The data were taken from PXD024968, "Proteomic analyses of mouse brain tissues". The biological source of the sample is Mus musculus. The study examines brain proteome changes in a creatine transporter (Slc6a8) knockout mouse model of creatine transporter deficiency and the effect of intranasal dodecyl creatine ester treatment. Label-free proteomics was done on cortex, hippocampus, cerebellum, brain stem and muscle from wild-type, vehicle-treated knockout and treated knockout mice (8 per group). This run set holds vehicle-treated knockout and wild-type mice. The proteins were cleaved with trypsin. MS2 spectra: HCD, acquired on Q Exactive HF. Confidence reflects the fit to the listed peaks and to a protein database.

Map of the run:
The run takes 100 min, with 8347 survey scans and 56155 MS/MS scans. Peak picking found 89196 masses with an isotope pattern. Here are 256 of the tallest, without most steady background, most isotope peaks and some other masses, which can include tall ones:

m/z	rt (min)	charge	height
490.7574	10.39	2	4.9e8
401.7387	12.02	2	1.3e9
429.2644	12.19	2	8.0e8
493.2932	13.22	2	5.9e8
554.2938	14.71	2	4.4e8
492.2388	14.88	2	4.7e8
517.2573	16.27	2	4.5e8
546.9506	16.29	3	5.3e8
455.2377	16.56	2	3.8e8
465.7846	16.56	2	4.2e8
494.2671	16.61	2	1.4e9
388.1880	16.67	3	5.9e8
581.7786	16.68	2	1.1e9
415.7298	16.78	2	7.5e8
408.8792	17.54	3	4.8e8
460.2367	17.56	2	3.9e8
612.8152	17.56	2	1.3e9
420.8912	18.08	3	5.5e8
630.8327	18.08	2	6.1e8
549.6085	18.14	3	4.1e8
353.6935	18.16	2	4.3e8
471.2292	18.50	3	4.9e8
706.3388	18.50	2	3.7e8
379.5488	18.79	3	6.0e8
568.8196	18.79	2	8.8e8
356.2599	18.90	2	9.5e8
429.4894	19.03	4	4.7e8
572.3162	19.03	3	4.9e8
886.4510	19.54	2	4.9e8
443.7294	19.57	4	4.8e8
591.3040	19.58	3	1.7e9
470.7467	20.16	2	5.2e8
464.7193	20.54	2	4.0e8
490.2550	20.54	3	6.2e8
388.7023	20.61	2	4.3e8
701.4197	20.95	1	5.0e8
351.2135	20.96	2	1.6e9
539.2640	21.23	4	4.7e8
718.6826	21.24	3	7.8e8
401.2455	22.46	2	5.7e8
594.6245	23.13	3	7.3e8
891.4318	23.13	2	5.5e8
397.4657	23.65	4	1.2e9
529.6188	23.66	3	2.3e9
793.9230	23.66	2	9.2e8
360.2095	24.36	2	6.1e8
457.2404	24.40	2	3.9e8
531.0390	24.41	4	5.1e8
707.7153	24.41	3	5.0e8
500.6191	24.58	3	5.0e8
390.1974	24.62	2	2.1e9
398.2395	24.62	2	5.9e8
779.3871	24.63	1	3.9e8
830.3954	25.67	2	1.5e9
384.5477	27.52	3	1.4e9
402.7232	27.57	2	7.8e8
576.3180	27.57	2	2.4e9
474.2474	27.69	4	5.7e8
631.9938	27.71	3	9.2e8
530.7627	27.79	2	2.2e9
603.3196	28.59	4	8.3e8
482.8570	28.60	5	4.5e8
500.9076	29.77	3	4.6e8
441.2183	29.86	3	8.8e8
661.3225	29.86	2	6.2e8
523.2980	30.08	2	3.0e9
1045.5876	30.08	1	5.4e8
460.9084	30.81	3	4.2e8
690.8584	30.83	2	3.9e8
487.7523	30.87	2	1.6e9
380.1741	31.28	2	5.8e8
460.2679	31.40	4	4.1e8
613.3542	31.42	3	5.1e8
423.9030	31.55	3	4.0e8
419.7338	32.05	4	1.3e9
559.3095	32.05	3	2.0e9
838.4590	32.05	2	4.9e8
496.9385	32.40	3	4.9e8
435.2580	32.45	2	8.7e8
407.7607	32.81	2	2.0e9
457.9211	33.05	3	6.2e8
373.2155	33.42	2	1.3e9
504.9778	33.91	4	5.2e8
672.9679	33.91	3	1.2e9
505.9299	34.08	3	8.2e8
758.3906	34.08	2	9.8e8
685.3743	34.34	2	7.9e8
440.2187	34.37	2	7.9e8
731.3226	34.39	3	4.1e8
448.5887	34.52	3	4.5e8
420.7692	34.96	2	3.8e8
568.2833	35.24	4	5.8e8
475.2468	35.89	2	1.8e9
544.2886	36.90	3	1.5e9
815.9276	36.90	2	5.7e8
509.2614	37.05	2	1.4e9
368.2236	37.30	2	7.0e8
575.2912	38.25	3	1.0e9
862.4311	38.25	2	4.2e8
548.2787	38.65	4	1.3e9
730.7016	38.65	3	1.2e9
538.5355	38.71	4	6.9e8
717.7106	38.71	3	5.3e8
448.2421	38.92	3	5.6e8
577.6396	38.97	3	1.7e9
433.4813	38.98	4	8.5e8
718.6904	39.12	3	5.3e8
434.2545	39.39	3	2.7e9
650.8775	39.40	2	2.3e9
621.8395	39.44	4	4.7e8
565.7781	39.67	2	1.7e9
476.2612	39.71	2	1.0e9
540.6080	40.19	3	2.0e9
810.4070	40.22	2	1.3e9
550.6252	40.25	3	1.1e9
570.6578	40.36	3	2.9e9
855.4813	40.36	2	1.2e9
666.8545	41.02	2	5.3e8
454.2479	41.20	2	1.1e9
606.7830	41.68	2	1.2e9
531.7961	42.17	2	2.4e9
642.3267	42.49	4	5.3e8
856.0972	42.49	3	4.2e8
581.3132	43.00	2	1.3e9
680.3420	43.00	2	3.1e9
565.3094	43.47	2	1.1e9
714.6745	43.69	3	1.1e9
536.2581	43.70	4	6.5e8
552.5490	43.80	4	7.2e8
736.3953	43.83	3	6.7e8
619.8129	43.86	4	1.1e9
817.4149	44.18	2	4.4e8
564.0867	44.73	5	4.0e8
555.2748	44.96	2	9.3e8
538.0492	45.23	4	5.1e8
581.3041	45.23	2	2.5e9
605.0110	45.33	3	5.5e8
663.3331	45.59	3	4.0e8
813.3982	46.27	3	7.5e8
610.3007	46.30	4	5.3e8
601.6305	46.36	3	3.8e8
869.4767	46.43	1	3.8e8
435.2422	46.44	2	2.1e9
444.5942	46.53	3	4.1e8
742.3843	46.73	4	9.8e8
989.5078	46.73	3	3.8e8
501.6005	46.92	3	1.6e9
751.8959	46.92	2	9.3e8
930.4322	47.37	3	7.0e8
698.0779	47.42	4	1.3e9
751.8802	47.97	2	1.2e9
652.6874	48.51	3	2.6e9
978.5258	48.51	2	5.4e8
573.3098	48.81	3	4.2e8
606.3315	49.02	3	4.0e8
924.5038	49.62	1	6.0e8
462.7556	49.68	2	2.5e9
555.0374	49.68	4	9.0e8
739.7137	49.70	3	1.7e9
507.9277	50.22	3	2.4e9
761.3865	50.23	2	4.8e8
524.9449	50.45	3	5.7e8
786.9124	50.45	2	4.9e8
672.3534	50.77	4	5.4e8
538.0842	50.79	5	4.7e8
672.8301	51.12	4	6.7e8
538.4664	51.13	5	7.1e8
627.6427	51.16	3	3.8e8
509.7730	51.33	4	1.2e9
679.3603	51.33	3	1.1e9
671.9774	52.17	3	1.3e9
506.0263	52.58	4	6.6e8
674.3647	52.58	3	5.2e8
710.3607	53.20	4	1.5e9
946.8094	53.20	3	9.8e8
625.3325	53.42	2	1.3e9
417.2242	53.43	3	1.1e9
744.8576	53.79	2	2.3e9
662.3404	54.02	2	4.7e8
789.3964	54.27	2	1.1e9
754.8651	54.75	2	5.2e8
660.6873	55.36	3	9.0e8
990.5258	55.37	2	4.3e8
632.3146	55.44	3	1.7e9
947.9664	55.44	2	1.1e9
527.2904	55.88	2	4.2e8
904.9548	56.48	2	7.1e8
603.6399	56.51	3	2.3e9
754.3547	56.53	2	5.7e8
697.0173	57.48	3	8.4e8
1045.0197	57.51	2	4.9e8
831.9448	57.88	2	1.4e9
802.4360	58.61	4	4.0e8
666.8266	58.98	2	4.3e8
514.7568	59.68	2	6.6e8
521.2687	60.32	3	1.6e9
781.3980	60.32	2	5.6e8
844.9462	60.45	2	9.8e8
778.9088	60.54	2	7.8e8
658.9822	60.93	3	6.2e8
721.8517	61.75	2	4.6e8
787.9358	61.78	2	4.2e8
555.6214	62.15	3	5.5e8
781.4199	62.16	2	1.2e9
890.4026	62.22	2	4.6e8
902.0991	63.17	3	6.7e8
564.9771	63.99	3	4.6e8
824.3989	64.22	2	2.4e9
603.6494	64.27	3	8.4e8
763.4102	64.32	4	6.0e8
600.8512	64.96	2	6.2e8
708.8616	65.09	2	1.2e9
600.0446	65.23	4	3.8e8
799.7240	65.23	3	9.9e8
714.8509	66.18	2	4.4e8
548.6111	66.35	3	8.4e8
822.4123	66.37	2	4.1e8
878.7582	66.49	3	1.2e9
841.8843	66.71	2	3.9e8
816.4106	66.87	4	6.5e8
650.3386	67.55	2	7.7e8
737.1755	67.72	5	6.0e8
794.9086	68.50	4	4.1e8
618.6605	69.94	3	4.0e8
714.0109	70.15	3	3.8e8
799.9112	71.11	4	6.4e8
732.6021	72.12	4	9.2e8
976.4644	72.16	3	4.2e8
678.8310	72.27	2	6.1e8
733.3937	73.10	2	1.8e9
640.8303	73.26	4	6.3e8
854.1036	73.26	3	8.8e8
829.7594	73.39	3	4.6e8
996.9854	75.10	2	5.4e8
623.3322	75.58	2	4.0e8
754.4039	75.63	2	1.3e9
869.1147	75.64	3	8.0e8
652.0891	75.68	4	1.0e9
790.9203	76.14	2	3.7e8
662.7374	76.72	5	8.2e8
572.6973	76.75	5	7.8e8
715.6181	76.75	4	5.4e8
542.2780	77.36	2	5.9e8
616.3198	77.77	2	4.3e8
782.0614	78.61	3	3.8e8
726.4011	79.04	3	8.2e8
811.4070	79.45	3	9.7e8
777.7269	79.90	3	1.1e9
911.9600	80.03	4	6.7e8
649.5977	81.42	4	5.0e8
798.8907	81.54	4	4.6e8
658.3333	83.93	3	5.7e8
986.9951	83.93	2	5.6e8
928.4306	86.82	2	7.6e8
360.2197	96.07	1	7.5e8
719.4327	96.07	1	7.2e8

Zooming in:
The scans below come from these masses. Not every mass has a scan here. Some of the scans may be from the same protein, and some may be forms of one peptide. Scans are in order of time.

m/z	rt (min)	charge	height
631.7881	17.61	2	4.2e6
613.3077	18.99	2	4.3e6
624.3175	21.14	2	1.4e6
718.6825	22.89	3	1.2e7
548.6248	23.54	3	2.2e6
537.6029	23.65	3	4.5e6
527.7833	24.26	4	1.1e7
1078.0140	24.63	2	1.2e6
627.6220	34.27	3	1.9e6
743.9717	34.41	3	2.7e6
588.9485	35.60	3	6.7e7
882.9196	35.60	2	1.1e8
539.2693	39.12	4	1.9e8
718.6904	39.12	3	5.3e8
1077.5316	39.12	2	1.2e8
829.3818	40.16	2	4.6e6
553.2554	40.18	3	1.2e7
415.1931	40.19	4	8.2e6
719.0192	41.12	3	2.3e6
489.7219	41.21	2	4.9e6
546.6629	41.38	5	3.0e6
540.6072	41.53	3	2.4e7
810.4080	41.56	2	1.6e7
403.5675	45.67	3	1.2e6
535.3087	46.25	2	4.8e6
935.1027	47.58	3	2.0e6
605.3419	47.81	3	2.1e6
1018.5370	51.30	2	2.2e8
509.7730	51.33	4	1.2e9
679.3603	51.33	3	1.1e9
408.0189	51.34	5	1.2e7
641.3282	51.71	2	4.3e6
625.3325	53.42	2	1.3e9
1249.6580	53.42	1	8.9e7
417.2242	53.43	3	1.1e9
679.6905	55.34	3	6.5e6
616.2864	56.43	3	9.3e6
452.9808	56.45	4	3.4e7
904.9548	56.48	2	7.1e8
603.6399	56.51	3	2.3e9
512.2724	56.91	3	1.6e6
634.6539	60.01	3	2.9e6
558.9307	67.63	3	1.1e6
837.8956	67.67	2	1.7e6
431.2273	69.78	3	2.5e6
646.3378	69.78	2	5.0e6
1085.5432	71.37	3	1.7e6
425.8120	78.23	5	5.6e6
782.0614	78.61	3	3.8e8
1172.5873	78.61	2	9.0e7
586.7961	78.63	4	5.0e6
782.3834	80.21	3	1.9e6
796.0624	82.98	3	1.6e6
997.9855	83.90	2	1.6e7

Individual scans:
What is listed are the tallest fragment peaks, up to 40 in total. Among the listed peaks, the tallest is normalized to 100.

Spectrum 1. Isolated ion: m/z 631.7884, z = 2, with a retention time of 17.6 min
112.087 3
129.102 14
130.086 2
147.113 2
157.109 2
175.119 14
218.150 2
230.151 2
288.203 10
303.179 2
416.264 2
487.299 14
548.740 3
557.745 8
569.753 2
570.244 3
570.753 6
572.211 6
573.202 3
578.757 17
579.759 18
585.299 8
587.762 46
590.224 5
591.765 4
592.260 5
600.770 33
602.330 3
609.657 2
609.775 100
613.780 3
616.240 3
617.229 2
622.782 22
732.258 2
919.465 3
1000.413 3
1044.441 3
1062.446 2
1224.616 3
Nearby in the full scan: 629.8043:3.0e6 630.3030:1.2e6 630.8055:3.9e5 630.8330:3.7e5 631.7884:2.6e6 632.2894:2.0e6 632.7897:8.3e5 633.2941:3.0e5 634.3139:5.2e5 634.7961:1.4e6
Candidate sequences:
  TKYETDAIQR and a calcium ion in place of two protons (+37.947 Da), position not fixed by the fragments (75%)
  other (25%)
Source protein: Myosin-4 (Myh4, Q5SX39) (or a close relative), if the peptide is right
Annotated peaks:
175.119 y1
303.179 y2
416.264 y3
487.299 y4
602.330 y5
230.151 b2
157.109 y1-H2O
585.299 y5-NH3
622.782 precursor-H2O++
112.087 Imm-R-NH3

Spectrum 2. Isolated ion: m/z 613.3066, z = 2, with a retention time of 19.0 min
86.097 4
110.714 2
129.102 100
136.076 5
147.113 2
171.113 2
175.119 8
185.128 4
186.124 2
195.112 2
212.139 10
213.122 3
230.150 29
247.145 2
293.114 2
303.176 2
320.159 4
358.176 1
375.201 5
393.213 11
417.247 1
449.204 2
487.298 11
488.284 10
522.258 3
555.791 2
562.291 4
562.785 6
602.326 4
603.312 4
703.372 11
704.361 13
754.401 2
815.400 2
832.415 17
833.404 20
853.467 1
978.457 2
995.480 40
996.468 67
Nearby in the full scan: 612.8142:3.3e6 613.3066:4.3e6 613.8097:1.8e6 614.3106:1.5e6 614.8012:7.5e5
Candidate sequences:
  TKYETDAIQ(deam)R (85%)
  other (15%)
Source protein: Myosin-4 (Myh4, Q5SX39) (or a close relative)
Annotated peaks:
175.119 y1
417.247 y3
488.284 y4
603.312 y5
704.361 y6
833.404 y7
996.468 y8
562.785 y9++
230.150 b2
393.213 b3
522.258 b4
815.400 y7-H2O
978.457 y8-H2O
212.139 b2-H2O
213.122 b2-NH3
375.201 b3-H2O
185.128 int. AI
293.114 int. YE
86.097 Imm-L/I
136.076 Imm-Y

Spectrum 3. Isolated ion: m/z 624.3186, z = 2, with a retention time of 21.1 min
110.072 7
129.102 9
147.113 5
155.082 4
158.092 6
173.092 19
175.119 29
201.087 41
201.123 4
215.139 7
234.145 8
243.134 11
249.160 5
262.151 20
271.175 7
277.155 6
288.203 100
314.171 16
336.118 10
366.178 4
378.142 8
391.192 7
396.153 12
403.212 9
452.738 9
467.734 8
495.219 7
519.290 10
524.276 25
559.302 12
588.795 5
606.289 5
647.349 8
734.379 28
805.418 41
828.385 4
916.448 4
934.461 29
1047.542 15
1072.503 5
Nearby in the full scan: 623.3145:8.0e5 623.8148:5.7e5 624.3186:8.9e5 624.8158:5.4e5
Candidate sequences:
  AELEASQKESR (99%)
Source protein: Myosin-4 (Myh4, Q5SX39) (or a close relative)
Annotated peaks:
175.119 y1
262.151 y2
391.192 y3
519.290 y4
647.349 y5
734.379 y6
805.418 y7
403.212 y7++
934.461 y8
467.734 y8++
1047.542 y9
524.276 y9++
588.795 y10++
201.087 b2
314.171 b3
158.092 y1-NH3
916.448 y8-H2O
173.092 a2
215.139 int. EL-CO
243.134 int. EL

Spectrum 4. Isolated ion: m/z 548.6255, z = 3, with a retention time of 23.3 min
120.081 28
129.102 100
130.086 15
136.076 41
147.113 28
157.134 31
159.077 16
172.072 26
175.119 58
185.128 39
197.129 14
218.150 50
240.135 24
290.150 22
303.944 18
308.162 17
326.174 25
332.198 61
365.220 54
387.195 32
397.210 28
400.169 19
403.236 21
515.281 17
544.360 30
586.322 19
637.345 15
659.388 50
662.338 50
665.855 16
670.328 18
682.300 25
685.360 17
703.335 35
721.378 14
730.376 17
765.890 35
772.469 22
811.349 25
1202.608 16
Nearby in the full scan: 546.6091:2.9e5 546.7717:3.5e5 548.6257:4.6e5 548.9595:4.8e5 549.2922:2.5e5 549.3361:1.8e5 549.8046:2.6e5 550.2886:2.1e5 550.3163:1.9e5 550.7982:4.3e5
Candidate sequences:
  IAEKDEE(cam)IDQLKR (25%)
  IAEKDE(cam)EIDQLKR (20%)
  IAEKD(cam)EEIDQLKR (20%)
  IAEK(cam)DEEIDQLKR (10%)
  other (25%)
Positional isomers that this scan does not fully resolve.
Source protein: Myosin-4 (Myh4, Q5SX39) (or a close relative), if the peptide is right
Annotated peaks (top candidate):
175.119 y1
544.360 y4
659.388 y5
772.469 y6
1202.608 y9
665.855 y10++
730.376 y11++
765.890 y12++
185.128 b2
721.378 y11-H2O++
662.338 b11-H2O++
157.134 a2

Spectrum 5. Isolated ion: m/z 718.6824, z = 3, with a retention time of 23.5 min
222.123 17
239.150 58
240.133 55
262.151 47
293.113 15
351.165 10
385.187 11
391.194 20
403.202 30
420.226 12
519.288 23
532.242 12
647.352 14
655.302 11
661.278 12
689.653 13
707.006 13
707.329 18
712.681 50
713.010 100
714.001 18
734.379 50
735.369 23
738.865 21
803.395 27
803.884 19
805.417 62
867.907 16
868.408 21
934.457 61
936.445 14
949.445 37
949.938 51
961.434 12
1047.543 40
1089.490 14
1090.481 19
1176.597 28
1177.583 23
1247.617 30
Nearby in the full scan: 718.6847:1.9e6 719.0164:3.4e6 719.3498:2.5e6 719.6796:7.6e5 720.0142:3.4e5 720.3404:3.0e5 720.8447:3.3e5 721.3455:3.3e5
Compared with scan 3, this peptide measures about 906.40 Da heavier. The peaks in common include scan 3's y2, y3, y4, y5, y6, y7, y8 and y9.
Candidate sequences:
  QKYEETQAELEASQKESR (99%)
Source protein: Myosin-4 (Myh4, Q5SX39)
Annotated peaks:
262.151 y2
391.194 y3
519.288 y4
647.352 y5
734.379 y6
805.417 y7
934.457 y8
1047.543 y9
1176.597 y10
1247.617 y11
738.865 y13++
803.395 y14++
867.907 y15++
949.445 y16++
420.226 b3
239.150 b2-H2O
240.133 b2-NH3
403.202 b3-NH3
532.242 b4-NH3
661.278 b5-NH3
961.434 b8-NH3
1089.490 b9-H2O
1090.481 b9-NH3
712.681 precursor-H2O+++
713.010 precursor-NH3+++
293.113 int. YE
868.408 y15++ 13C
949.938 y16++ 13C

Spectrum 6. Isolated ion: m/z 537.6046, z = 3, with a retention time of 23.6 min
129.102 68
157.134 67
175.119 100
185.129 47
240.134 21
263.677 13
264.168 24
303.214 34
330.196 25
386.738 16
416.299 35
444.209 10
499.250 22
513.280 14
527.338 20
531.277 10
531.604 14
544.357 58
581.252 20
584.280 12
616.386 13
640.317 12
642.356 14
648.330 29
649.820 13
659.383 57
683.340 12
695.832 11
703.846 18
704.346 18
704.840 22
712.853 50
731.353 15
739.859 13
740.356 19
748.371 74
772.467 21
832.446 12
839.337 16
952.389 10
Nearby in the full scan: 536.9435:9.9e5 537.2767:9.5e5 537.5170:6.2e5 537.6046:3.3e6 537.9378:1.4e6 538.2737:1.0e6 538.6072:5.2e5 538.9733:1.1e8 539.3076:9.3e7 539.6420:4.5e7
Candidate sequences:
  IAEKDEEIDQLKR plus an aluminium ion in place of three protons (+23.958 Da), site not determined (90%)
Source protein: Myosin-4 (Myh4, Q5SX39) (or a close relative)
Annotated peaks:
175.119 y1
303.214 y2
416.299 y3
544.357 y4
659.383 y5
330.196 y5++
772.467 y6
386.738 y6++
185.129 b2
839.337 b7
264.168 y4-NH3++
642.356 y5-NH3
640.317 y10-H2O++
704.840 y11-H2O++
740.356 y12-H2O++
157.134 a2
531.604 precursor-H2O+++
444.209 int. AEKD

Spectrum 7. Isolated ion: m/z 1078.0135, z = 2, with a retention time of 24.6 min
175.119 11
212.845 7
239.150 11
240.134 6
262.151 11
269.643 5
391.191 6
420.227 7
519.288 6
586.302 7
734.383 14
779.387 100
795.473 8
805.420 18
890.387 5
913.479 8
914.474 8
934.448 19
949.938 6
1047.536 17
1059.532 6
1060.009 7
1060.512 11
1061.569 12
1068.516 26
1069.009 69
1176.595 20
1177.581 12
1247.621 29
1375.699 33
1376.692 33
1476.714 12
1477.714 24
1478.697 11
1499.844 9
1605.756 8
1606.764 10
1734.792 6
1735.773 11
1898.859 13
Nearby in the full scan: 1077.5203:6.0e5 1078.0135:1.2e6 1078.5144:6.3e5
Compared with scan 5, the neutral mass is about 0.99 Da heavier. The peaks in common include scan 5's y3, y4, y6, y7, y8, y9, y10 and y11. Shifted by that mass, divided by the ion's charge: that scan's y16++ to 949.938.
Candidate sequences:
  QKYEETQ(deam)AELEASQKESR (90%)
Source protein: Myosin-4 (Myh4, Q5SX39)
Annotated peaks:
175.119 y1
262.151 y2
391.191 y3
519.288 y4
734.383 y6
805.420 y7
934.448 y8
1047.536 y9
1176.595 y10
1247.621 y11
1376.692 y12
1477.714 y13
1606.764 y14
1735.773 y15
1898.859 y16
949.938 y16++
420.227 b3
239.150 b2-H2O
240.134 b2-NH3
890.387 b7-H2O
1069.009 precursor-H2O++

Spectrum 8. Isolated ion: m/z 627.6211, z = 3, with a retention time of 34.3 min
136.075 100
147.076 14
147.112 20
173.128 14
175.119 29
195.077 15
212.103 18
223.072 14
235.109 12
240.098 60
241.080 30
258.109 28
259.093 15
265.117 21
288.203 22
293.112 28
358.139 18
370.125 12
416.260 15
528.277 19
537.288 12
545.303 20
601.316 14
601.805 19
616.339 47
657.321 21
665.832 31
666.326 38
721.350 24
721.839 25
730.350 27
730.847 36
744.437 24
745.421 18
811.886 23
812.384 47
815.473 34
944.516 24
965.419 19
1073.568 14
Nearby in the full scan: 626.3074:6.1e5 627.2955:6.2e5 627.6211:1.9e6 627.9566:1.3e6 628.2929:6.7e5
Candidate sequences:
  EQYEEEQ(deam)EAKAELQR (98%)
Source protein: Myosin-4 (Myh4, Q5SX39) (or a close relative)
Annotated peaks:
175.119 y1
416.260 y3
545.303 y4
616.339 y5
744.437 y6
815.473 y7
944.516 y8
1073.568 y9
537.288 y9++
601.805 y10++
666.326 y11++
730.847 y12++
812.384 y13++
258.109 b2
528.277 y4-NH3
657.321 y11-H2O++
721.839 y12-H2O++
240.098 b2-H2O
241.080 b2-NH3
259.093 int. EE
265.117 int. YE-CO
293.112 int. YE
136.075 Imm-Y

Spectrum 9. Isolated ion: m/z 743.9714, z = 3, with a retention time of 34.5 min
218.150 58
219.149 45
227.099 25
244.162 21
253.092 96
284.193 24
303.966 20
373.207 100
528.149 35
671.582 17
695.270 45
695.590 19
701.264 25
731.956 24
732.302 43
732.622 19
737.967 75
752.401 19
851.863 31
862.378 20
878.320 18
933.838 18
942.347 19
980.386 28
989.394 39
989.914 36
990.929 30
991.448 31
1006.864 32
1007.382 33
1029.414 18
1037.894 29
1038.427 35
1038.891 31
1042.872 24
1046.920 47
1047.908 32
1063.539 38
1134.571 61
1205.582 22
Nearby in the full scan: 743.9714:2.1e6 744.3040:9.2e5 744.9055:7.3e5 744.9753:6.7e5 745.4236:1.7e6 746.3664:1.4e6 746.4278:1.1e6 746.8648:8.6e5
Candidate sequences:
  HDC(cam)DLLREQYEEEQEAK + a calcium ion in place of two protons (+37.947 Da) (site open) (40%)
  other (60%)
Source protein: Myosin-4 (Myh4, Q5SX39) (or a close relative), if the peptide is right
Annotated peaks:
218.150 y2
851.863 y13++
989.394 y15++
1046.920 y16++
253.092 b2
528.149 b4
878.320 b13++
942.347 b14++
1006.864 b15++
980.386 y15-H2O++
1038.427 y16-NH3++
933.838 b14-NH3++
737.967 precursor-H2O+++

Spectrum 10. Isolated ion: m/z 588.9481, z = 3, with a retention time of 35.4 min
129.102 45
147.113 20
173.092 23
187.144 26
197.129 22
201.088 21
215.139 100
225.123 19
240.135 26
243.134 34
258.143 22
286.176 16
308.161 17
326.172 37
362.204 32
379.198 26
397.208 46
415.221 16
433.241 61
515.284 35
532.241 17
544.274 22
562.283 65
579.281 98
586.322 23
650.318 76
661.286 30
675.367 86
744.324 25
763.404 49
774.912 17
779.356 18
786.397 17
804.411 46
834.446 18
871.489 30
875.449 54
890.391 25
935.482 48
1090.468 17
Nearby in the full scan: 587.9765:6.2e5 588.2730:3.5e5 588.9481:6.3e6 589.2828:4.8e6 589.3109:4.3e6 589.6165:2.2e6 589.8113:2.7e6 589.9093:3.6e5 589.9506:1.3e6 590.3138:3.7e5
Candidate sequences:
  (pyro)-QKYEETQAELEASQK (99%)
Source protein: Myosin-4 (Myh4, Q5SX39)
Annotated peaks:
147.113 y1
362.204 y3
433.241 y4
562.283 y5
675.367 y6
804.411 y7
875.449 y8
240.135 b2
532.241 b4
661.286 b5
890.391 b7
1090.468 b9
129.102 y1-H2O
258.143 y2-NH3
173.092 y3-NH3++
544.274 y5-H2O
786.397 y7-H2O
744.324 b6-H2O
201.088 int. AE
Another precursor seems to contribute: EITALAPSTM(ox)K [z=2] - b2 243.134, b4 415.221, y5 579.281, y6 650.318, y7 763.404, y9 935.482

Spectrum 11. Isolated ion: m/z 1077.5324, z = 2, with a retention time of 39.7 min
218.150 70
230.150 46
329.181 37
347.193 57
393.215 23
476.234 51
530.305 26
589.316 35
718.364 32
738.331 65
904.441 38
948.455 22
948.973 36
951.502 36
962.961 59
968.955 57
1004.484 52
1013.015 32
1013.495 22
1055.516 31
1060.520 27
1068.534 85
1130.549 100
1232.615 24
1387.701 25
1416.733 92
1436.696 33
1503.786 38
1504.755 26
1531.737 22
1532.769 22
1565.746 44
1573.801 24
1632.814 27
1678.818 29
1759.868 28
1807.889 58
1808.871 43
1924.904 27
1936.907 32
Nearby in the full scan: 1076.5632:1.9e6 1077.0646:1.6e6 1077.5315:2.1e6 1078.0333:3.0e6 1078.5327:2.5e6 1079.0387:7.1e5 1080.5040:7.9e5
Compared with scan 2, the neutral mass is about 928.45 Da heavier. Recurring here: that scan's b2 and b3. Shifted by that mass: scan 2's y4 to 1416.733 (y12 here), y5 to 1531.737 (y13 here), y6 to 1632.814 (y14 here), y8 to 1924.904 (y16 here).
Candidate sequences:
  TKYETDAIQRTEELEEAK (99%)
Source protein: Myosin-4 (Myh4, Q5SX39) (or a close relative)
Annotated peaks:
218.150 y2
347.193 y3
476.234 y4
589.316 y5
718.364 y6
948.455 y8
1232.615 y10
1416.733 y12
1531.737 y13
1632.814 y14
1924.904 y16
962.961 y16++
230.150 b2
393.215 b3
738.331 b6
1436.696 b12
1565.746 b13
1678.818 b14
1807.889 b15
904.441 b15++
1936.907 b16
968.955 b16++
1004.484 b17++
329.181 y3-H2O
1068.534 precursor-H2O++

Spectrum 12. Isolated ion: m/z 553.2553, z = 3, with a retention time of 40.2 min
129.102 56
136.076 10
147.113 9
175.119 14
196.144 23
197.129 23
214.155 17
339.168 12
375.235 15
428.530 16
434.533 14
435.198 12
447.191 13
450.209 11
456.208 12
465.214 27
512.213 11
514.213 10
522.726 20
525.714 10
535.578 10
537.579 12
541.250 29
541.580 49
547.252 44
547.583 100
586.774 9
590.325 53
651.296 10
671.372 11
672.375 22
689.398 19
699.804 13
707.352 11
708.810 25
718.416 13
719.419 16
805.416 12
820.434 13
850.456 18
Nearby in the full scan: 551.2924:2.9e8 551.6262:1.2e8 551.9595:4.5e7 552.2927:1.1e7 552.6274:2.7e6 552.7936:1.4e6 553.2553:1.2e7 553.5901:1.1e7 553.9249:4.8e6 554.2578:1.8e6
Candidate sequences:
  QLDEKDAMVSQLSR + a calcium ion in place of two protons (+37.947 Da) (site open) (90%)
Source protein: Myosin-4 (Myh4, Q5SX39)
Annotated peaks:
175.119 y1
375.235 y3
590.325 y5
689.398 y6
820.434 y7
522.726 y9++
586.774 y10++
651.296 y11++
434.533 y11+++
708.810 y12++
514.213 y9-NH3++
699.804 y12-H2O++
339.168 b3-H2O
525.714 b9-H2O++
214.155 a2
547.252 precursor-H2O+++
547.583 precursor-NH3+++

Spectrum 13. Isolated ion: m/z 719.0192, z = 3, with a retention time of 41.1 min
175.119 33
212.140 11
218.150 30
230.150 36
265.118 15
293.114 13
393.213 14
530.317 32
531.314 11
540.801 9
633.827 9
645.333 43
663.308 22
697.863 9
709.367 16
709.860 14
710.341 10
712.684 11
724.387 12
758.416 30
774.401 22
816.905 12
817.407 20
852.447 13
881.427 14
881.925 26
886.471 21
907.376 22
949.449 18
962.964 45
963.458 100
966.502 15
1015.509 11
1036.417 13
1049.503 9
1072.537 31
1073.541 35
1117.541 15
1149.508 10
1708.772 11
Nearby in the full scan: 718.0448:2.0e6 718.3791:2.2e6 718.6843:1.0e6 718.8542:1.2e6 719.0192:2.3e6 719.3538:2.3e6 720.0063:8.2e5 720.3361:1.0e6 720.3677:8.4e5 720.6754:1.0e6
Against scan 11, the neutral mass is about 0.99 Da heavier. Shared peaks include scan 11's b2, b3 and y2. Moved by the same mass, divided by the ion's charge: scan 11's y16++ to 963.458.
Candidate sequences:
  TKYETDAIQ(deam)RTEELEEAK (70%)
  other (30%)
Source protein: Myosin-4 (Myh4, Q5SX39) (or a close relative), if the peptide is right
Annotated peaks:
218.150 y2
709.367 y12++
817.407 y14++
881.925 y15++
963.458 y16++
230.150 b2
393.213 b3
212.140 b2-H2O
710.341 b12-H2O++

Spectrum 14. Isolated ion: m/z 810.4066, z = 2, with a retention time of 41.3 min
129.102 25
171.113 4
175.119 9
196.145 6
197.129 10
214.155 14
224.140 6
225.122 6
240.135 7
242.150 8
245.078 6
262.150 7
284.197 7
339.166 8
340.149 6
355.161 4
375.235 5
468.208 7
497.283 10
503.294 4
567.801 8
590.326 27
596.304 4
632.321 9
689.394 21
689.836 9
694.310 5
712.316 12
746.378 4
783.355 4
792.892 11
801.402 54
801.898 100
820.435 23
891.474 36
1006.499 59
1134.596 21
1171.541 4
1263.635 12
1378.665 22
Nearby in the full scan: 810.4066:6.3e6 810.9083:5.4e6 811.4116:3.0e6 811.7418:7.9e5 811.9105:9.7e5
Against scan 12, the neutral mass is about 37.95 Da lighter. Shared peaks include that scan's y1, y3, y5, y6 and y7. Moved by the same mass, divided by the ion's charge: scan 12's y10++ to 567.801, y11++ to 632.321, y12++ to 689.836.
Candidate sequences:
  QLDEKDAMVSQLSR (99%)
Source protein: Myosin-4 (Myh4, Q5SX39)
Annotated peaks:
175.119 y1
262.150 y2
375.235 y3
503.294 y4
590.326 y5
689.394 y6
820.435 y7
891.474 y8
1006.499 y9
1134.596 y10
567.801 y10++
1263.635 y11
632.321 y11++
1378.665 y12
689.836 y12++
746.378 y13++
242.150 b2
224.140 b2-H2O
225.122 b2-NH3
339.166 b3-H2O
340.149 b3-NH3
468.208 b4-H2O
596.304 b5-H2O
712.316 b6-NH3
783.355 b7-NH3
214.155 a2
801.402 precursor-H2O++
801.898 precursor-NH3++
245.078 int. DE

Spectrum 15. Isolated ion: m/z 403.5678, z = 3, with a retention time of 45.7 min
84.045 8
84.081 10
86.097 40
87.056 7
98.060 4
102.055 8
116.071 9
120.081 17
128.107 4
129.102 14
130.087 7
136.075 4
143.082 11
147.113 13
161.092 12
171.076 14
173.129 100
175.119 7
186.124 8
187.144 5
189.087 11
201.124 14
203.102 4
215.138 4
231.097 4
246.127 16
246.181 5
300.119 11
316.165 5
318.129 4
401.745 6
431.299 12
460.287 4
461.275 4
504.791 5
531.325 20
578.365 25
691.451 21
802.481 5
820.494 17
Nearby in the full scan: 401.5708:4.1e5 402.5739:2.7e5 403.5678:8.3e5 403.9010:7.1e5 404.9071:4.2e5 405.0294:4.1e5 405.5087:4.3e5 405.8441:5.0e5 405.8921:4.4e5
Candidate sequences:
  SLSTELFK(cam)VK (90%)
Source protein: Myosin-4 (Myh4, Q5SX39)
Annotated peaks:
147.113 y1
246.181 y2
431.299 y3
578.365 y4
691.451 y5
820.494 y6
461.275 y7++
504.791 y8++
201.124 b2
129.102 y1-H2O
130.087 y1-NH3
802.481 y6-H2O
401.745 y6-H2O++
173.129 a2
161.092 int. ST-CO
171.076 int. ST-H2O
189.087 int. ST
203.102 int. TE-CO
231.097 int. TE
300.119 int. STE-H2O
318.129 int. STE
84.045 Imm-E-H2O
84.081 Imm-K-NH3
86.097 Imm-L/I
102.055 Imm-E
120.081 Imm-F

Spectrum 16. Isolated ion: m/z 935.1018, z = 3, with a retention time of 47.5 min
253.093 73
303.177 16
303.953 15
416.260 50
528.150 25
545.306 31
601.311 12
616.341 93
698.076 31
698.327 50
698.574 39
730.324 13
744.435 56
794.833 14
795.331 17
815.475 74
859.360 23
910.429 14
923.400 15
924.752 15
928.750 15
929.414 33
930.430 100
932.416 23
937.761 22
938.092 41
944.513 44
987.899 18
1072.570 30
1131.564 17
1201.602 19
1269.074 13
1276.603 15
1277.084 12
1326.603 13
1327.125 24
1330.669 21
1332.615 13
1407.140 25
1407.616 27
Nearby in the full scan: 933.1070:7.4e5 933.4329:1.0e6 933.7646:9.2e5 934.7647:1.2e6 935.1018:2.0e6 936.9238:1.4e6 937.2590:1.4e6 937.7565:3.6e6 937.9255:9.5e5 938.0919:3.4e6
Candidate sequences:
  HDC(cam)DLLRE(me)QYEEEQEAKAELQR (20%)
  HDC(cam)DLLREQYE(me)EEQEAKAELQR (20%)
  HDC(cam)DLLREQYEE(me)EQEAKAELQR (20%)
  HDC(cam)DLLR(me)EQYEEEQEAKAELQR (10%)
  other (30%)
Positional isomers that this scan does not fully resolve.
Source protein: Myosin-4 (Myh4, Q5SX39) (or a close relative), if the peptide is right
Annotated peaks (top candidate):
303.177 y2
416.260 y3
545.306 y4
616.341 y5
744.435 y6
815.475 y7
944.513 y8
1072.570 y9
1201.602 y10
601.311 y10++
1330.669 y11
253.093 b2
528.150 b4
910.429 b7
1326.603 b10-H2O

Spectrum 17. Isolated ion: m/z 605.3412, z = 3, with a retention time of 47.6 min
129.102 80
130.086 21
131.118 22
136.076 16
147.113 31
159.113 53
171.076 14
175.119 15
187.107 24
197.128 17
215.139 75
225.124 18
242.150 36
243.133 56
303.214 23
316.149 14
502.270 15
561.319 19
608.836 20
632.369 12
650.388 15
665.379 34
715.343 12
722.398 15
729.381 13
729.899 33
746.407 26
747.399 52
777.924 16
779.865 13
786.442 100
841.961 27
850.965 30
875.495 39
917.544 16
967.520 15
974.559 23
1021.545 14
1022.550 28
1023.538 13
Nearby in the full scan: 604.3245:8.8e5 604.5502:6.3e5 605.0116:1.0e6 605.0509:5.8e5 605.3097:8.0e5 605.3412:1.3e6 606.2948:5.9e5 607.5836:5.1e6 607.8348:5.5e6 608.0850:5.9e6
Candidate sequences:
  IQLELNQVKSEIDRK via the M+1 peak (65%)
  IQ(deam)LELNQVKSEIDRK (25%)
The 1 Da shift has two readings: isotope or deamidation.
Source protein: Myosin-4 (Myh4, Q5SX39) (or a close relative)
Annotated peaks (top candidate):
147.113 y1
303.214 y2
747.399 y6
875.495 y7
974.559 y8
608.836 y10++
665.379 y11++
729.899 y12++
786.442 y13++
242.150 b2
129.102 y1-H2O
130.086 y1-NH3
777.924 y13-NH3++
841.961 y14-NH3++
225.124 b2-NH3
215.139 int. LE-CO
243.133 int. LE

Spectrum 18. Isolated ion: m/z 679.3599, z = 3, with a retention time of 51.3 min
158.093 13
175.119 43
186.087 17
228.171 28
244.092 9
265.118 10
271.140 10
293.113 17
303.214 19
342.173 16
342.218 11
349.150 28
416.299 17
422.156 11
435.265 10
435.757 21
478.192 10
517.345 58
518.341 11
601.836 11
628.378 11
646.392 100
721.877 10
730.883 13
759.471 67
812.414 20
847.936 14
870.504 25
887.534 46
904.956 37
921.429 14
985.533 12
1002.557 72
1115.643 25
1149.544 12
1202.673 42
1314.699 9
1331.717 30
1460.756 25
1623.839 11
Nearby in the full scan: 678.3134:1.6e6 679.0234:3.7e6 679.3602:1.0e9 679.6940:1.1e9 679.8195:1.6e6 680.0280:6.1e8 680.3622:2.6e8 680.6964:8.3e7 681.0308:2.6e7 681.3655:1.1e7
Candidate sequences:
  VKNAYEESLDQLETLKR (99%)
Source protein: Myosin-4 (Myh4, Q5SX39)
Annotated peaks:
175.119 y1
303.214 y2
416.299 y3
517.345 y4
646.392 y5
759.471 y6
887.534 y7
1002.557 y8
1115.643 y9
1202.673 y10
601.836 y10++
1331.717 y11
1460.756 y12
730.883 y12++
812.414 y13++
847.936 y14++
904.956 y15++
228.171 b2
342.218 b3
921.429 b8
1149.544 b10
158.093 y1-NH3
628.378 y5-H2O
870.504 y7-NH3
435.265 y7-H2O++
435.757 y7-NH3++
985.533 y8-NH3
1314.699 y11-NH3
721.877 y12-H2O++
186.087 int. NA
244.092 int. DQ
265.118 int. YE-CO
293.113 int. YE
349.150 int. NAY
422.156 int. YEE
478.192 int. NAYE

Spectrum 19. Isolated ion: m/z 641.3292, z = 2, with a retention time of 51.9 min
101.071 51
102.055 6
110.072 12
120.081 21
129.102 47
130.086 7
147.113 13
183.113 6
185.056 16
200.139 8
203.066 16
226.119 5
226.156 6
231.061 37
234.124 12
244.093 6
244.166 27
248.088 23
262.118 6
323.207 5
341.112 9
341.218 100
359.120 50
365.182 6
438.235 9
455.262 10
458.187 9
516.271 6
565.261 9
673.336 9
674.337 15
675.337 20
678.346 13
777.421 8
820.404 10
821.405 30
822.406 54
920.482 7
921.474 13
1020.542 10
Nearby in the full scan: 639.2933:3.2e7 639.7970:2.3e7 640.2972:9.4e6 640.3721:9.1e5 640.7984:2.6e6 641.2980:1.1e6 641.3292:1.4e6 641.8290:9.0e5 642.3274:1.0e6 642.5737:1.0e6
Candidate sequences:
  NFDKVLAEW(diox)K (40%)
  other (60%)
Source protein: Myosin-4 (Myh4, Q5SX39) (or a close relative), if the peptide is right
Annotated peaks:
147.113 y1
365.182 y2
565.261 y4
678.346 y5
777.421 y6
1020.542 y8
262.118 b2
129.102 y1-H2O
130.086 y1-NH3
234.124 a2
102.055 Imm-E
120.081 Imm-F

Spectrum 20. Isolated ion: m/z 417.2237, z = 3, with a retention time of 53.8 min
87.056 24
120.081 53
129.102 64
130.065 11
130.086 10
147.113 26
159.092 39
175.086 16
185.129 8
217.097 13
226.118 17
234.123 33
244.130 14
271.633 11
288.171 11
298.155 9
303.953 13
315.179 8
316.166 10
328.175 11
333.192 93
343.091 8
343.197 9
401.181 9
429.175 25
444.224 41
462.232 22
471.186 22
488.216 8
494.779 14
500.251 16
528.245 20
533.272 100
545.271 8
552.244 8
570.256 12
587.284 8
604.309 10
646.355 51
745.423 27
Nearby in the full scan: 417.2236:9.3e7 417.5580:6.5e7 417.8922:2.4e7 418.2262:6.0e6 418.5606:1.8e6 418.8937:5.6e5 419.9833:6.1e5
Candidate sequences:
  NFDKVLAEWK (99%)
Source protein: Myosin-4 (Myh4, Q5SX39) (or a close relative)
Annotated peaks:
147.113 y1
333.192 y2
462.232 y3
533.272 y4
646.355 y5
745.423 y6
494.779 y8++
604.309 b5
129.102 y1-H2O
130.086 y1-NH3
315.179 y2-H2O
316.166 y2-NH3
444.224 y3-H2O
488.216 b4-NH3
587.284 b5-NH3
87.056 a1
234.123 a2
185.129 int. LA
244.130 int. DK
343.197 int. DKV
500.251 int. LAEW
120.081 Imm-F
159.092 Imm-W

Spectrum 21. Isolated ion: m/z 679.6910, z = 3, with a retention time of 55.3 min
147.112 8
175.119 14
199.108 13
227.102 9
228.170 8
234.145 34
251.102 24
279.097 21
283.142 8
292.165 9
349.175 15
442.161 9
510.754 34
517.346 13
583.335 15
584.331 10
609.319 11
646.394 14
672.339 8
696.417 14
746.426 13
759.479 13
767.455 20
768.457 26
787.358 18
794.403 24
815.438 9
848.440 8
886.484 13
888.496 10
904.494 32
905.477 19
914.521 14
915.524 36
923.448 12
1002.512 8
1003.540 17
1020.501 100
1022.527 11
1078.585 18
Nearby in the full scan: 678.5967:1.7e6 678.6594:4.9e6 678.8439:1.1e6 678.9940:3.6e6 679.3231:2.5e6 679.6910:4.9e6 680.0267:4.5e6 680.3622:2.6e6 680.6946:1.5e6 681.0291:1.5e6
Compared with scan 18, this peptide measures about 0.99 Da heavier. Recurring here: that scan's b2, y1, y4, y5 and y6. Moved by the same mass, divided by the ion's charge: that scan's y8 to 1003.540, y14++ to 848.440.
Candidate sequences:
  VKNAYEESLDQ(deam)LETLKR (80%)
  other (20%)
Source protein: Myosin-4 (Myh4, Q5SX39), if the peptide is right
Annotated peaks:
175.119 y1
517.346 y4
646.394 y5
759.479 y6
1003.540 y8
848.440 y14++
228.170 b2
923.448 b16-NH3++

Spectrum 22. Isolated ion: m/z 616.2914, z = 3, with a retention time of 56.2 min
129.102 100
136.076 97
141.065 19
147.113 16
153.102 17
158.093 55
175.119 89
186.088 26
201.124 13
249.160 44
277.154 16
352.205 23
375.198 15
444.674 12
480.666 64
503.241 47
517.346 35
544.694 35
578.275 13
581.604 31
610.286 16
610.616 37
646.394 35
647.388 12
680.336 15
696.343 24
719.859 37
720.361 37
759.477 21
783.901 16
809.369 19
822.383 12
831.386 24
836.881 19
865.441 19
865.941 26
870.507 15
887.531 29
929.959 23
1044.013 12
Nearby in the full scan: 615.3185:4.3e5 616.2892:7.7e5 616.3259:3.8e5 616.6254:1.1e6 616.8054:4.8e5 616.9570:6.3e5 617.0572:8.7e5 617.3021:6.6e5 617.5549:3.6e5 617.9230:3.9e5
Candidate sequences:
  NAYEESLDQLETLKR with a potassium ion in place of a proton (+37.956 Da); the site is not settled (40%)
  other (60%)
Source protein: Myosin-4 (Myh4, Q5SX39) (or a close relative), if the peptide is right
Annotated peaks:
175.119 y1
517.346 y4
646.394 y5
759.477 y6
887.531 y7
831.386 y13++
578.275 y14+++
186.088 b2
836.881 b14++
870.507 y7-NH3
822.383 y13-H2O++
158.093 a2
610.286 precursor-H2O+++
610.616 precursor-NH3+++
201.124 int. SL
136.076 Imm-Y

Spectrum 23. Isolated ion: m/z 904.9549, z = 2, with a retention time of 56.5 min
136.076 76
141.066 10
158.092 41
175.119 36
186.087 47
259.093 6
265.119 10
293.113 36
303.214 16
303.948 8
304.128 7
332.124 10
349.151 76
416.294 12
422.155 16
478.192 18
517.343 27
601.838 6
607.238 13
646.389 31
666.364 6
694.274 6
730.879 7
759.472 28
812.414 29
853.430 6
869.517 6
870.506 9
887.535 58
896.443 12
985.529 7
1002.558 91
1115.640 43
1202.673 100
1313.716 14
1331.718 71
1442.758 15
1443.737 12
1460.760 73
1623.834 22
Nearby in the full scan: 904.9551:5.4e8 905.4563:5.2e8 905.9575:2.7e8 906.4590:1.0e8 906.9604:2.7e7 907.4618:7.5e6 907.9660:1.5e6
Relative to scan 18, this peptide measures about 227.16 Da lighter. The peaks in common include scan 18's y8, y9, y10, y10++, y11, y12, y12++ and y13++. Shifted by that mass: scan 18's b8 to 694.274 (b6 here).
Candidate sequences:
  NAYEESLDQLETLKR (99%)
Source protein: Myosin-4 (Myh4, Q5SX39) (or a close relative)
Annotated peaks:
175.119 y1
303.214 y2
416.294 y3
517.343 y4
646.389 y5
759.472 y6
887.535 y7
1002.558 y8
1115.640 y9
1202.673 y10
601.838 y10++
1331.718 y11
666.364 y11++
1460.760 y12
730.879 y12++
1623.834 y13
812.414 y13++
186.087 b2
349.151 b3
478.192 b4
607.238 b5
694.274 b6
869.517 y7-H2O
870.506 y7-NH3
985.529 y8-NH3
1313.716 y11-H2O
1442.758 y12-H2O
1443.737 y12-NH3
332.124 b3-NH3
158.092 a2
896.443 precursor-NH3++
259.093 int. EE
265.119 int. YE-CO
293.113 int. YE
422.155 int. YEE
136.076 Imm-Y

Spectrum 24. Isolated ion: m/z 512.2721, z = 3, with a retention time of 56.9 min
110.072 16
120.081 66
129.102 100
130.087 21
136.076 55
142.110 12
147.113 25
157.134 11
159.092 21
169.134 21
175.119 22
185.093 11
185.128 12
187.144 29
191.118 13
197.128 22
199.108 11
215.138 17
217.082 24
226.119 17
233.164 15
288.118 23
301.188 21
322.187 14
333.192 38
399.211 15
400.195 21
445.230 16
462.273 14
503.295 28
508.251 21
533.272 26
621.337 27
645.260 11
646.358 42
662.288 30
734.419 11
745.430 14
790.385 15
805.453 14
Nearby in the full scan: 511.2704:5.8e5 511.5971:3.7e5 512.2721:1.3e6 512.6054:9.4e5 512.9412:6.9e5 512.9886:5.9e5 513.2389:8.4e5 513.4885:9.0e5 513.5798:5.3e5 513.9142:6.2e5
Against scan 20, the neutral mass is about 285.15 Da heavier. Shared peaks include scan 20's y1, y2, y4, y5 and y6.
Candidate sequences:
  QRN(deam)FDKVLAEWK (90%)
  Q(deam)RNFDKVLAEWK (5%)
Positional isomers that this scan does not fully resolve.
Source protein: Myosin-4 (Myh4, Q5SX39) (or a close relative)
Annotated peaks (top candidate):
147.113 y1
333.192 y2
533.272 y4
646.358 y5
745.430 y6
400.195 b3
662.288 b5
790.385 b6
445.230 b7++
129.102 y1-H2O
130.087 y1-NH3
645.260 b5-NH3
120.081 Imm-F
159.092 Imm-W

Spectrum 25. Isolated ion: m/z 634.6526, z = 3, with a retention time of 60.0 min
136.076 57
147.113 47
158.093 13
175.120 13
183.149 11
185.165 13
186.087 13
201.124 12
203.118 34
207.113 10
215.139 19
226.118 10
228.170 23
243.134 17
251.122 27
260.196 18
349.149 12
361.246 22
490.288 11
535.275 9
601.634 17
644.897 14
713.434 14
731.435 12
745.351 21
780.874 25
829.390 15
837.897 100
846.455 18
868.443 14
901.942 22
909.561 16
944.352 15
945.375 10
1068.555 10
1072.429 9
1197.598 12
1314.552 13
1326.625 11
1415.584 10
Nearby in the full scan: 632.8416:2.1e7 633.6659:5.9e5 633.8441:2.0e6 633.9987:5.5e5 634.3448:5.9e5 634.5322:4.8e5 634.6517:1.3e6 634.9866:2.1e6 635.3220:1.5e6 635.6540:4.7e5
Compared with scan 18, this peptide measures about 134.12 Da lighter. Recurring here: scan 18's b2. Moved by the same mass, divided by the ion's charge: scan 18's y8 to 868.443 (y7 here), y10 to 1068.555 (y9 here), y11 to 1197.598 (y10 here), y12 to 1326.625 (y11 here), y13++ to 745.351 (y12++ here).
Candidate sequences:
  VKNAYEESLDQLETLK with a sodium ion in place of a proton (+21.982 Da); the site is not settled (90%)
Source protein: Myosin-4 (Myh4, Q5SX39)
Annotated peaks:
147.113 y1
260.196 y2
361.246 y3
490.288 y4
731.435 y6
868.443 y7
1068.555 y9
1197.598 y10
1326.625 y11
745.351 y12++
780.874 y13++
837.897 y14++
901.942 y15++
601.634 y15+++
228.170 b2
829.390 y14-NH3++
158.093 int. NA-CO
186.087 int. NA
201.124 int. SL
215.139 int. TL
243.134 int. LE
349.149 int. NAY
136.076 Imm-Y

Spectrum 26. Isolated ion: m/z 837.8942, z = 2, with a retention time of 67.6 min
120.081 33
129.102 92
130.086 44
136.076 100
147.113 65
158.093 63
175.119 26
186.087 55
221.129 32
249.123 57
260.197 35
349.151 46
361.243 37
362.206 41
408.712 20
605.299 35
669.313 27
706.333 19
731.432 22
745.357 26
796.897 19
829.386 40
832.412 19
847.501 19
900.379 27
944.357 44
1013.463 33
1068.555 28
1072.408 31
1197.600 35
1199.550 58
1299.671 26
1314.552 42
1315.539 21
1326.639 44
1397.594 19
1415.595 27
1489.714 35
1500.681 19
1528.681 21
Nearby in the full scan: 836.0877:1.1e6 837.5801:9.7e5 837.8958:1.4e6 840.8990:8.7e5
Compared with scan 25, the neutral mass is about 227.16 Da lighter. The peaks in common include that scan's y1, y2, y3, y6, y9, y10, y11 and y12++.
Candidate sequences:
  NAYEESLDQLETLK with a sodium ion in place of a proton (+21.982 Da) (unlocalised) (90%)
Source protein: Myosin-4 (Myh4, Q5SX39) (or a close relative)
Annotated peaks:
147.113 y1
260.197 y2
361.243 y3
731.432 y6
1068.555 y9
1197.600 y10
1326.639 y11
1489.714 y12
745.357 y12++
186.087 b2
349.151 b3
944.357 b8
1314.552 b11
1415.595 b12
1528.681 b13
129.102 y1-H2O
130.086 y1-NH3
1397.594 b12-H2O
158.093 a2
1500.681 a13
829.386 precursor-NH3++
136.076 Imm-Y

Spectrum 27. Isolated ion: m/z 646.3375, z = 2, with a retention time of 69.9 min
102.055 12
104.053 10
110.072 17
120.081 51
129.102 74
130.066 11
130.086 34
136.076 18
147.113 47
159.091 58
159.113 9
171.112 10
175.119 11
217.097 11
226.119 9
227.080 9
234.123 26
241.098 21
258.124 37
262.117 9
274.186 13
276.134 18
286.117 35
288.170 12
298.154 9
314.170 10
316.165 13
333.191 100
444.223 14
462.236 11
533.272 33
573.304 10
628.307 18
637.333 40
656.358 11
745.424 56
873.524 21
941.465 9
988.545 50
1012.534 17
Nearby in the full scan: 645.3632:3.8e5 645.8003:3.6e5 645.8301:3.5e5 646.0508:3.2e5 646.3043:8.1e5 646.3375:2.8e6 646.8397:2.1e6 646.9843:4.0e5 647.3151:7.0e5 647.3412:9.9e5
Compared with scan 20, the neutral mass is about 42.01 Da heavier. Shared peaks include scan 20's y1, y2, y3, y4 and y6.
Candidate sequences:
  (ac)-NFDKVLAEWK (90%)
Source protein: Myosin-4 (Myh4, Q5SX39) (or a close relative)
Annotated peaks:
147.113 y1
333.191 y2
462.236 y3
533.272 y4
745.424 y6
873.524 y7
988.545 y8
129.102 y1-H2O
130.086 y1-NH3
316.165 y2-NH3
444.223 y3-H2O
286.117 b2-H2O
628.307 b5-H2O
941.465 b8-H2O
276.134 a2
637.333 precursor-H2O++
314.170 int. LAE
102.055 Imm-E
120.081 Imm-F
159.091 Imm-W

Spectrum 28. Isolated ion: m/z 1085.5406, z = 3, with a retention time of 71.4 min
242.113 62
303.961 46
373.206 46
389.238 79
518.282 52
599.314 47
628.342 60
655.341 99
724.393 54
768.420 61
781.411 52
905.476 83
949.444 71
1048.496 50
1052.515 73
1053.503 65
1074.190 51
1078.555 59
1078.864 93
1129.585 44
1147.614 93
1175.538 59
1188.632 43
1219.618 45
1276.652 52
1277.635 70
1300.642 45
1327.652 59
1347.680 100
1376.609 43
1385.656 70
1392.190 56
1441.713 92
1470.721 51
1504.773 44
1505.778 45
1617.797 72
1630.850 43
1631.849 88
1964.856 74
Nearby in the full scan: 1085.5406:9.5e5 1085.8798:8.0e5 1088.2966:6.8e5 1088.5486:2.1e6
Candidate sequences:
  ENKNLQQEISDLTEQIAEGGKHIHELEK, carrying an aluminium ion in place of three protons (+23.958 Da) at an undetermined site (40%)
  other (60%)
Source protein: Myosin-4 (Myh4, Q5SX39) (or a close relative), if the peptide is right
Annotated peaks:
389.238 y3
518.282 y4
655.341 y5
768.420 y6
905.476 y7
1147.614 y10
1276.652 y11
1347.680 y12
599.314 b5
1175.538 b21++
1300.642 b23++
1129.585 y10-H2O

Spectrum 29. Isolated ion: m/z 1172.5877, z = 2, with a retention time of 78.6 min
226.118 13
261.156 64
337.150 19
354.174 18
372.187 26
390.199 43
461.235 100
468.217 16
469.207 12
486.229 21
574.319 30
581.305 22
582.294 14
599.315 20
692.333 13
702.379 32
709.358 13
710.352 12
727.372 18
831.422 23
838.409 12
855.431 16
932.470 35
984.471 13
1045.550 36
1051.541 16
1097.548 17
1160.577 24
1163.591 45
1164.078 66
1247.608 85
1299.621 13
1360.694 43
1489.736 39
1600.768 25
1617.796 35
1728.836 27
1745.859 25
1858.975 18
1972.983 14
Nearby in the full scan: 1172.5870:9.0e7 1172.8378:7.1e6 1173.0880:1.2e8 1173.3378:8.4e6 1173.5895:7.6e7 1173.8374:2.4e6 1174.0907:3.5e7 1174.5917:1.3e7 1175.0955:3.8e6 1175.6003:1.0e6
Candidate sequences:
  ENKNLQQEISDLTEQIAEGGK (99%)
Source protein: Myosin-4 (Myh4, Q5SX39) (or a close relative)
Annotated peaks:
261.156 y3
390.199 y4
461.235 y5
574.319 y6
702.379 y7
831.422 y8
932.470 y9
1045.550 y10
1160.577 y11
1247.608 y12
1360.694 y13
1489.736 y14
1617.796 y15
1745.859 y16
1972.983 y18
372.187 b3
486.229 b4
599.315 b5
727.372 b6
855.431 b7
984.471 b8
1097.548 b9
1299.621 b11
1600.768 y15-NH3
1728.836 y16-NH3
354.174 b3-H2O
468.217 b4-H2O
469.207 b4-NH3
581.305 b5-H2O
582.294 b5-NH3
709.358 b6-H2O
710.352 b6-NH3
838.409 b7-NH3
1163.591 precursor-H2O++
1164.078 precursor-NH3++

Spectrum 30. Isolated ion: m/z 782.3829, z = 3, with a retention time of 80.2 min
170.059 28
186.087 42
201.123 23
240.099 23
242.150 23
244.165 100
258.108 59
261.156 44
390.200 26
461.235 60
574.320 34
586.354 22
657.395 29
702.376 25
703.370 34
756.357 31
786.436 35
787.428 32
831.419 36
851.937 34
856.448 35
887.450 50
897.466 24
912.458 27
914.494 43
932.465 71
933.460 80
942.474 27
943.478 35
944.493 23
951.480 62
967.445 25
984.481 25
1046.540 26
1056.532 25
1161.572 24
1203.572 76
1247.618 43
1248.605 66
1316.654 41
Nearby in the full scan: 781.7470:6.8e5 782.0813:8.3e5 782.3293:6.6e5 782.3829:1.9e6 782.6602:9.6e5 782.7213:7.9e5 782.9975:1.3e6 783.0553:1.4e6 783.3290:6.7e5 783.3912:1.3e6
Candidate sequences:
  ENKNLQQEISDLTEQIAEGGK via the M+1 peak (20%)
  ENKN(deam)LQQEISDLTEQIAEGGK (15%)
  EN(deam)KNLQQEISDLTEQIAEGGK (15%)
  ENKNLQ(deam)QEISDLTEQIAEGGK (10%)
  other (40%)
Source protein: Myosin-4 (Myh4, Q5SX39) (or a close relative), if the peptide is right
Annotated peaks (top candidate):
261.156 y3
390.200 y4
461.235 y5
574.320 y6
702.376 y7
831.419 y8
932.465 y9
1247.618 y12
984.481 b8
942.474 b16++
967.445 b8-NH3
933.460 b16-H2O++
240.099 int. AEG-H2O
258.108 int. AEG

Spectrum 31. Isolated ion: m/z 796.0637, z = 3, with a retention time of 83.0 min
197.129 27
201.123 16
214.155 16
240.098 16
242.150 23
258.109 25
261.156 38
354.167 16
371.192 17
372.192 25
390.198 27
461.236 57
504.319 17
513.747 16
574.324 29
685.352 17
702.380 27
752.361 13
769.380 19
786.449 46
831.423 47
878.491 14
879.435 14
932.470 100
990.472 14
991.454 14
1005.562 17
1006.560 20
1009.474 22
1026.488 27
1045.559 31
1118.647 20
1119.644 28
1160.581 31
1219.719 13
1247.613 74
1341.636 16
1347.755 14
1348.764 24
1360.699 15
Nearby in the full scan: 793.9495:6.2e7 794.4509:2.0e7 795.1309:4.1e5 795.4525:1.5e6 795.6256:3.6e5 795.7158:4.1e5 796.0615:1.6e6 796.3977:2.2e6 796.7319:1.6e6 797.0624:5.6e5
Candidate sequences:
  (ac)-ENKNLQQEISDLTEQIAEGGK (35%)
  other (65%)
Source protein: Myosin-4 (Myh4, Q5SX39) (or a close relative), if the peptide is right
Annotated peaks:
261.156 y3
390.198 y4
461.236 y5
574.324 y6
702.380 y7
831.423 y8
932.470 y9
1045.559 y10
1160.581 y11
1247.613 y12
1360.699 y13
769.380 b6
1026.488 b8
513.747 b8++
1341.636 b11
372.192 y4-H2O
685.352 y7-NH3
752.361 b6-NH3
879.435 b7-H2O
258.109 a2
201.123 int. IS
214.155 int. LQ-CO
242.150 int. LQ
371.192 int. QEI

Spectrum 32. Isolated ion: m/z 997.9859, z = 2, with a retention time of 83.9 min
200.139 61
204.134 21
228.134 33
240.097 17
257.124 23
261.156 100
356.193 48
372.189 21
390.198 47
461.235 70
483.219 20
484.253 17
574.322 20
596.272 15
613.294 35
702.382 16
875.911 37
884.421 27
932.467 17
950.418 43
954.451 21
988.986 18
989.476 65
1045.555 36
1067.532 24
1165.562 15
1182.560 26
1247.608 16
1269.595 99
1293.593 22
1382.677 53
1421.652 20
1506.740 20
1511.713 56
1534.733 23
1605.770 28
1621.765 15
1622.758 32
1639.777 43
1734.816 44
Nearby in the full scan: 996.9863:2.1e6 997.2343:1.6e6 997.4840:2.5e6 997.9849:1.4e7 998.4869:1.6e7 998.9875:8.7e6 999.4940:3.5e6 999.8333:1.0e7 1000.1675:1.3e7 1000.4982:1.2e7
Candidate sequences: unidentified

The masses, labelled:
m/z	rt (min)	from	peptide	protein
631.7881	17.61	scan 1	TKYETDAIQR and a calcium ion in place of two protons (+37.947 Da), position not fixed by the fragments (uncertain)	Myh4 (or a close relative), if the peptide is right
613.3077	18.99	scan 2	TKYETDAIQ(deam)R	Myh4 (or a close relative)
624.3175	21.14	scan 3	AELEASQKESR	Myh4 (or a close relative)
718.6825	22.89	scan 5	QKYEETQAELEASQKESR	Myh4
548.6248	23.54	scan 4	IAEKDEE(cam)IDQLKR (only a guess)	Myh4 (or a close relative), if the peptide is right
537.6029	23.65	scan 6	IAEKDEEIDQLKR, carrying an aluminium ion in place of three protons (+23.958 Da) at an undetermined site	Myh4 (or a close relative)
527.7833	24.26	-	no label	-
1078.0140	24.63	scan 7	QKYEETQ(deam)AELEASQKESR	Myh4
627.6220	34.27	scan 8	EQYEEEQ(deam)EAKAELQR	Myh4 (or a close relative)
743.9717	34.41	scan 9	HDC(cam)DLLREQYEEEQEAK and a calcium ion in place of two protons (+37.947 Da), position not fixed by the fragments (only a guess)	Myh4 (or a close relative), if the peptide is right
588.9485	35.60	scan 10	(pyro)-QKYEETQAELEASQK	Myh4
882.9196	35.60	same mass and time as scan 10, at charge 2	(pyro)-QKYEETQAELEASQK	Myh4
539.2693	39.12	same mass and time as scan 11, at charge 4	TKYETDAIQRTEELEEAK	Myh4 (or a close relative)
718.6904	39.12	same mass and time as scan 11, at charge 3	TKYETDAIQRTEELEEAK	Myh4 (or a close relative)
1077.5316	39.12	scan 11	TKYETDAIQRTEELEEAK	Myh4 (or a close relative)
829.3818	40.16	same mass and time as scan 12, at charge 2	QLDEKDAMVSQLSR with a calcium ion in place of two protons (+37.947 Da) (unlocalised)	Myh4
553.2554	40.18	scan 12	QLDEKDAMVSQLSR plus a calcium ion in place of two protons (+37.947 Da), site not determined	Myh4
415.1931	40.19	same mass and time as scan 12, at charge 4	QLDEKDAMVSQLSR with a calcium ion in place of two protons (+37.947 Da); the site is not settled	Myh4
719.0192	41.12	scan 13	TKYETDAIQ(deam)RTEELEEAK (uncertain)	Myh4 (or a close relative), if the peptide is right
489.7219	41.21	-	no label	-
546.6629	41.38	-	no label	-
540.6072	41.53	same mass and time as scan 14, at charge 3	QLDEKDAMVSQLSR	Myh4
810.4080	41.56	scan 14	QLDEKDAMVSQLSR	Myh4
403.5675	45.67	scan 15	SLSTELFK(cam)VK	Myh4
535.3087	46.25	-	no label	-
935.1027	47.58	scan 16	HDC(cam)DLLRE(me)QYEEEQEAKAELQR (only a guess)	Myh4 (or a close relative), if the peptide is right
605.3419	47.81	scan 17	IQLELNQVKSEIDRK via the M+1 peak (uncertain)	Myh4 (or a close relative)
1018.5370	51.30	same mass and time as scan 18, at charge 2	VKNAYEESLDQLETLKR	Myh4
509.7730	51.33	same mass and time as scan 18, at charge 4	VKNAYEESLDQLETLKR	Myh4
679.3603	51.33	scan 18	VKNAYEESLDQLETLKR	Myh4
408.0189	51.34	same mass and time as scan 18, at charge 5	VKNAYEESLDQLETLKR	Myh4
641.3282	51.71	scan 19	NFDKVLAEW(diox)K (only a guess)	Myh4 (or a close relative), if the peptide is right
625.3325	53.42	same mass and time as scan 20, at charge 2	NFDKVLAEWK	Myh4 (or a close relative)
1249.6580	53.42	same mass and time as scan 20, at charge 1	NFDKVLAEWK	Myh4 (or a close relative)
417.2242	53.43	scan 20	NFDKVLAEWK	Myh4 (or a close relative)
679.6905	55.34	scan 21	VKNAYEESLDQ(deam)LETLKR (uncertain)	Myh4, if the peptide is right
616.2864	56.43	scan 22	NAYEESLDQLETLKR and a potassium ion in place of a proton (+37.956 Da), position not fixed by the fragments (only a guess)	Myh4 (or a close relative), if the peptide is right
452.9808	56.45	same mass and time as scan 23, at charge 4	NAYEESLDQLETLKR	Myh4 (or a close relative)
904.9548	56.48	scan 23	NAYEESLDQLETLKR	Myh4 (or a close relative)
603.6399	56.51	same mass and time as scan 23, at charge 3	NAYEESLDQLETLKR	Myh4 (or a close relative)
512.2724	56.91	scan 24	QRN(deam)FDKVLAEWK (site uncertain)	Myh4 (or a close relative)
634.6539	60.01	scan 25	VKNAYEESLDQLETLK and a sodium ion in place of a proton (+21.982 Da), position not fixed by the fragments	Myh4
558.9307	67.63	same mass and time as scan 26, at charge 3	NAYEESLDQLETLK, carrying a sodium ion in place of a proton (+21.982 Da) at an undetermined site	Myh4 (or a close relative)
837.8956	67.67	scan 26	NAYEESLDQLETLK and a sodium ion in place of a proton (+21.982 Da), position not fixed by the fragments	Myh4 (or a close relative)
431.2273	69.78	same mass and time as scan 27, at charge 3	(ac)-NFDKVLAEWK	Myh4 (or a close relative)
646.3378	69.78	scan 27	(ac)-NFDKVLAEWK	Myh4 (or a close relative)
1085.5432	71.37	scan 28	ENKNLQQEISDLTEQIAEGGKHIHELEK + an aluminium ion in place of three protons (+23.958 Da) (site open) (only a guess)	Myh4 (or a close relative), if the peptide is right
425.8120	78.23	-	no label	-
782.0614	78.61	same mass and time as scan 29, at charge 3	ENKNLQQEISDLTEQIAEGGK	Myh4 (or a close relative)
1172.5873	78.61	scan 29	ENKNLQQEISDLTEQIAEGGK	Myh4 (or a close relative)
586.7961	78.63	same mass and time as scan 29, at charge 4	ENKNLQQEISDLTEQIAEGGK	Myh4 (or a close relative)
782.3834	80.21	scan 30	ENKNLQQEISDLTEQIAEGGK via the M+1 peak (only a guess)	Myh4 (or a close relative), if the peptide is right
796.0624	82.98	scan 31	(ac)-ENKNLQQEISDLTEQIAEGGK (only a guess)	Myh4 (or a close relative), if the peptide is right
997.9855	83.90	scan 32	no label	-

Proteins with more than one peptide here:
- Scans 2, 3, 5, 6, 7, 8, 10, 11, 12, 14, 15, 17, 18, 20, 23, 24, 25, 26, 27 and 29: 17 peptides of Myosin-4 (Myh4, Q5SX39). These scans cover residues 1294-1307, 1349-1363, 1377-1394, 1450-1525 and 1565-1592 of its 1939 residues. 11 of the peptides could also come from a close relative. Scans 1, 4, 9, 13, 16, 19, 21, 22, 28, 30 and 31 may belong here too.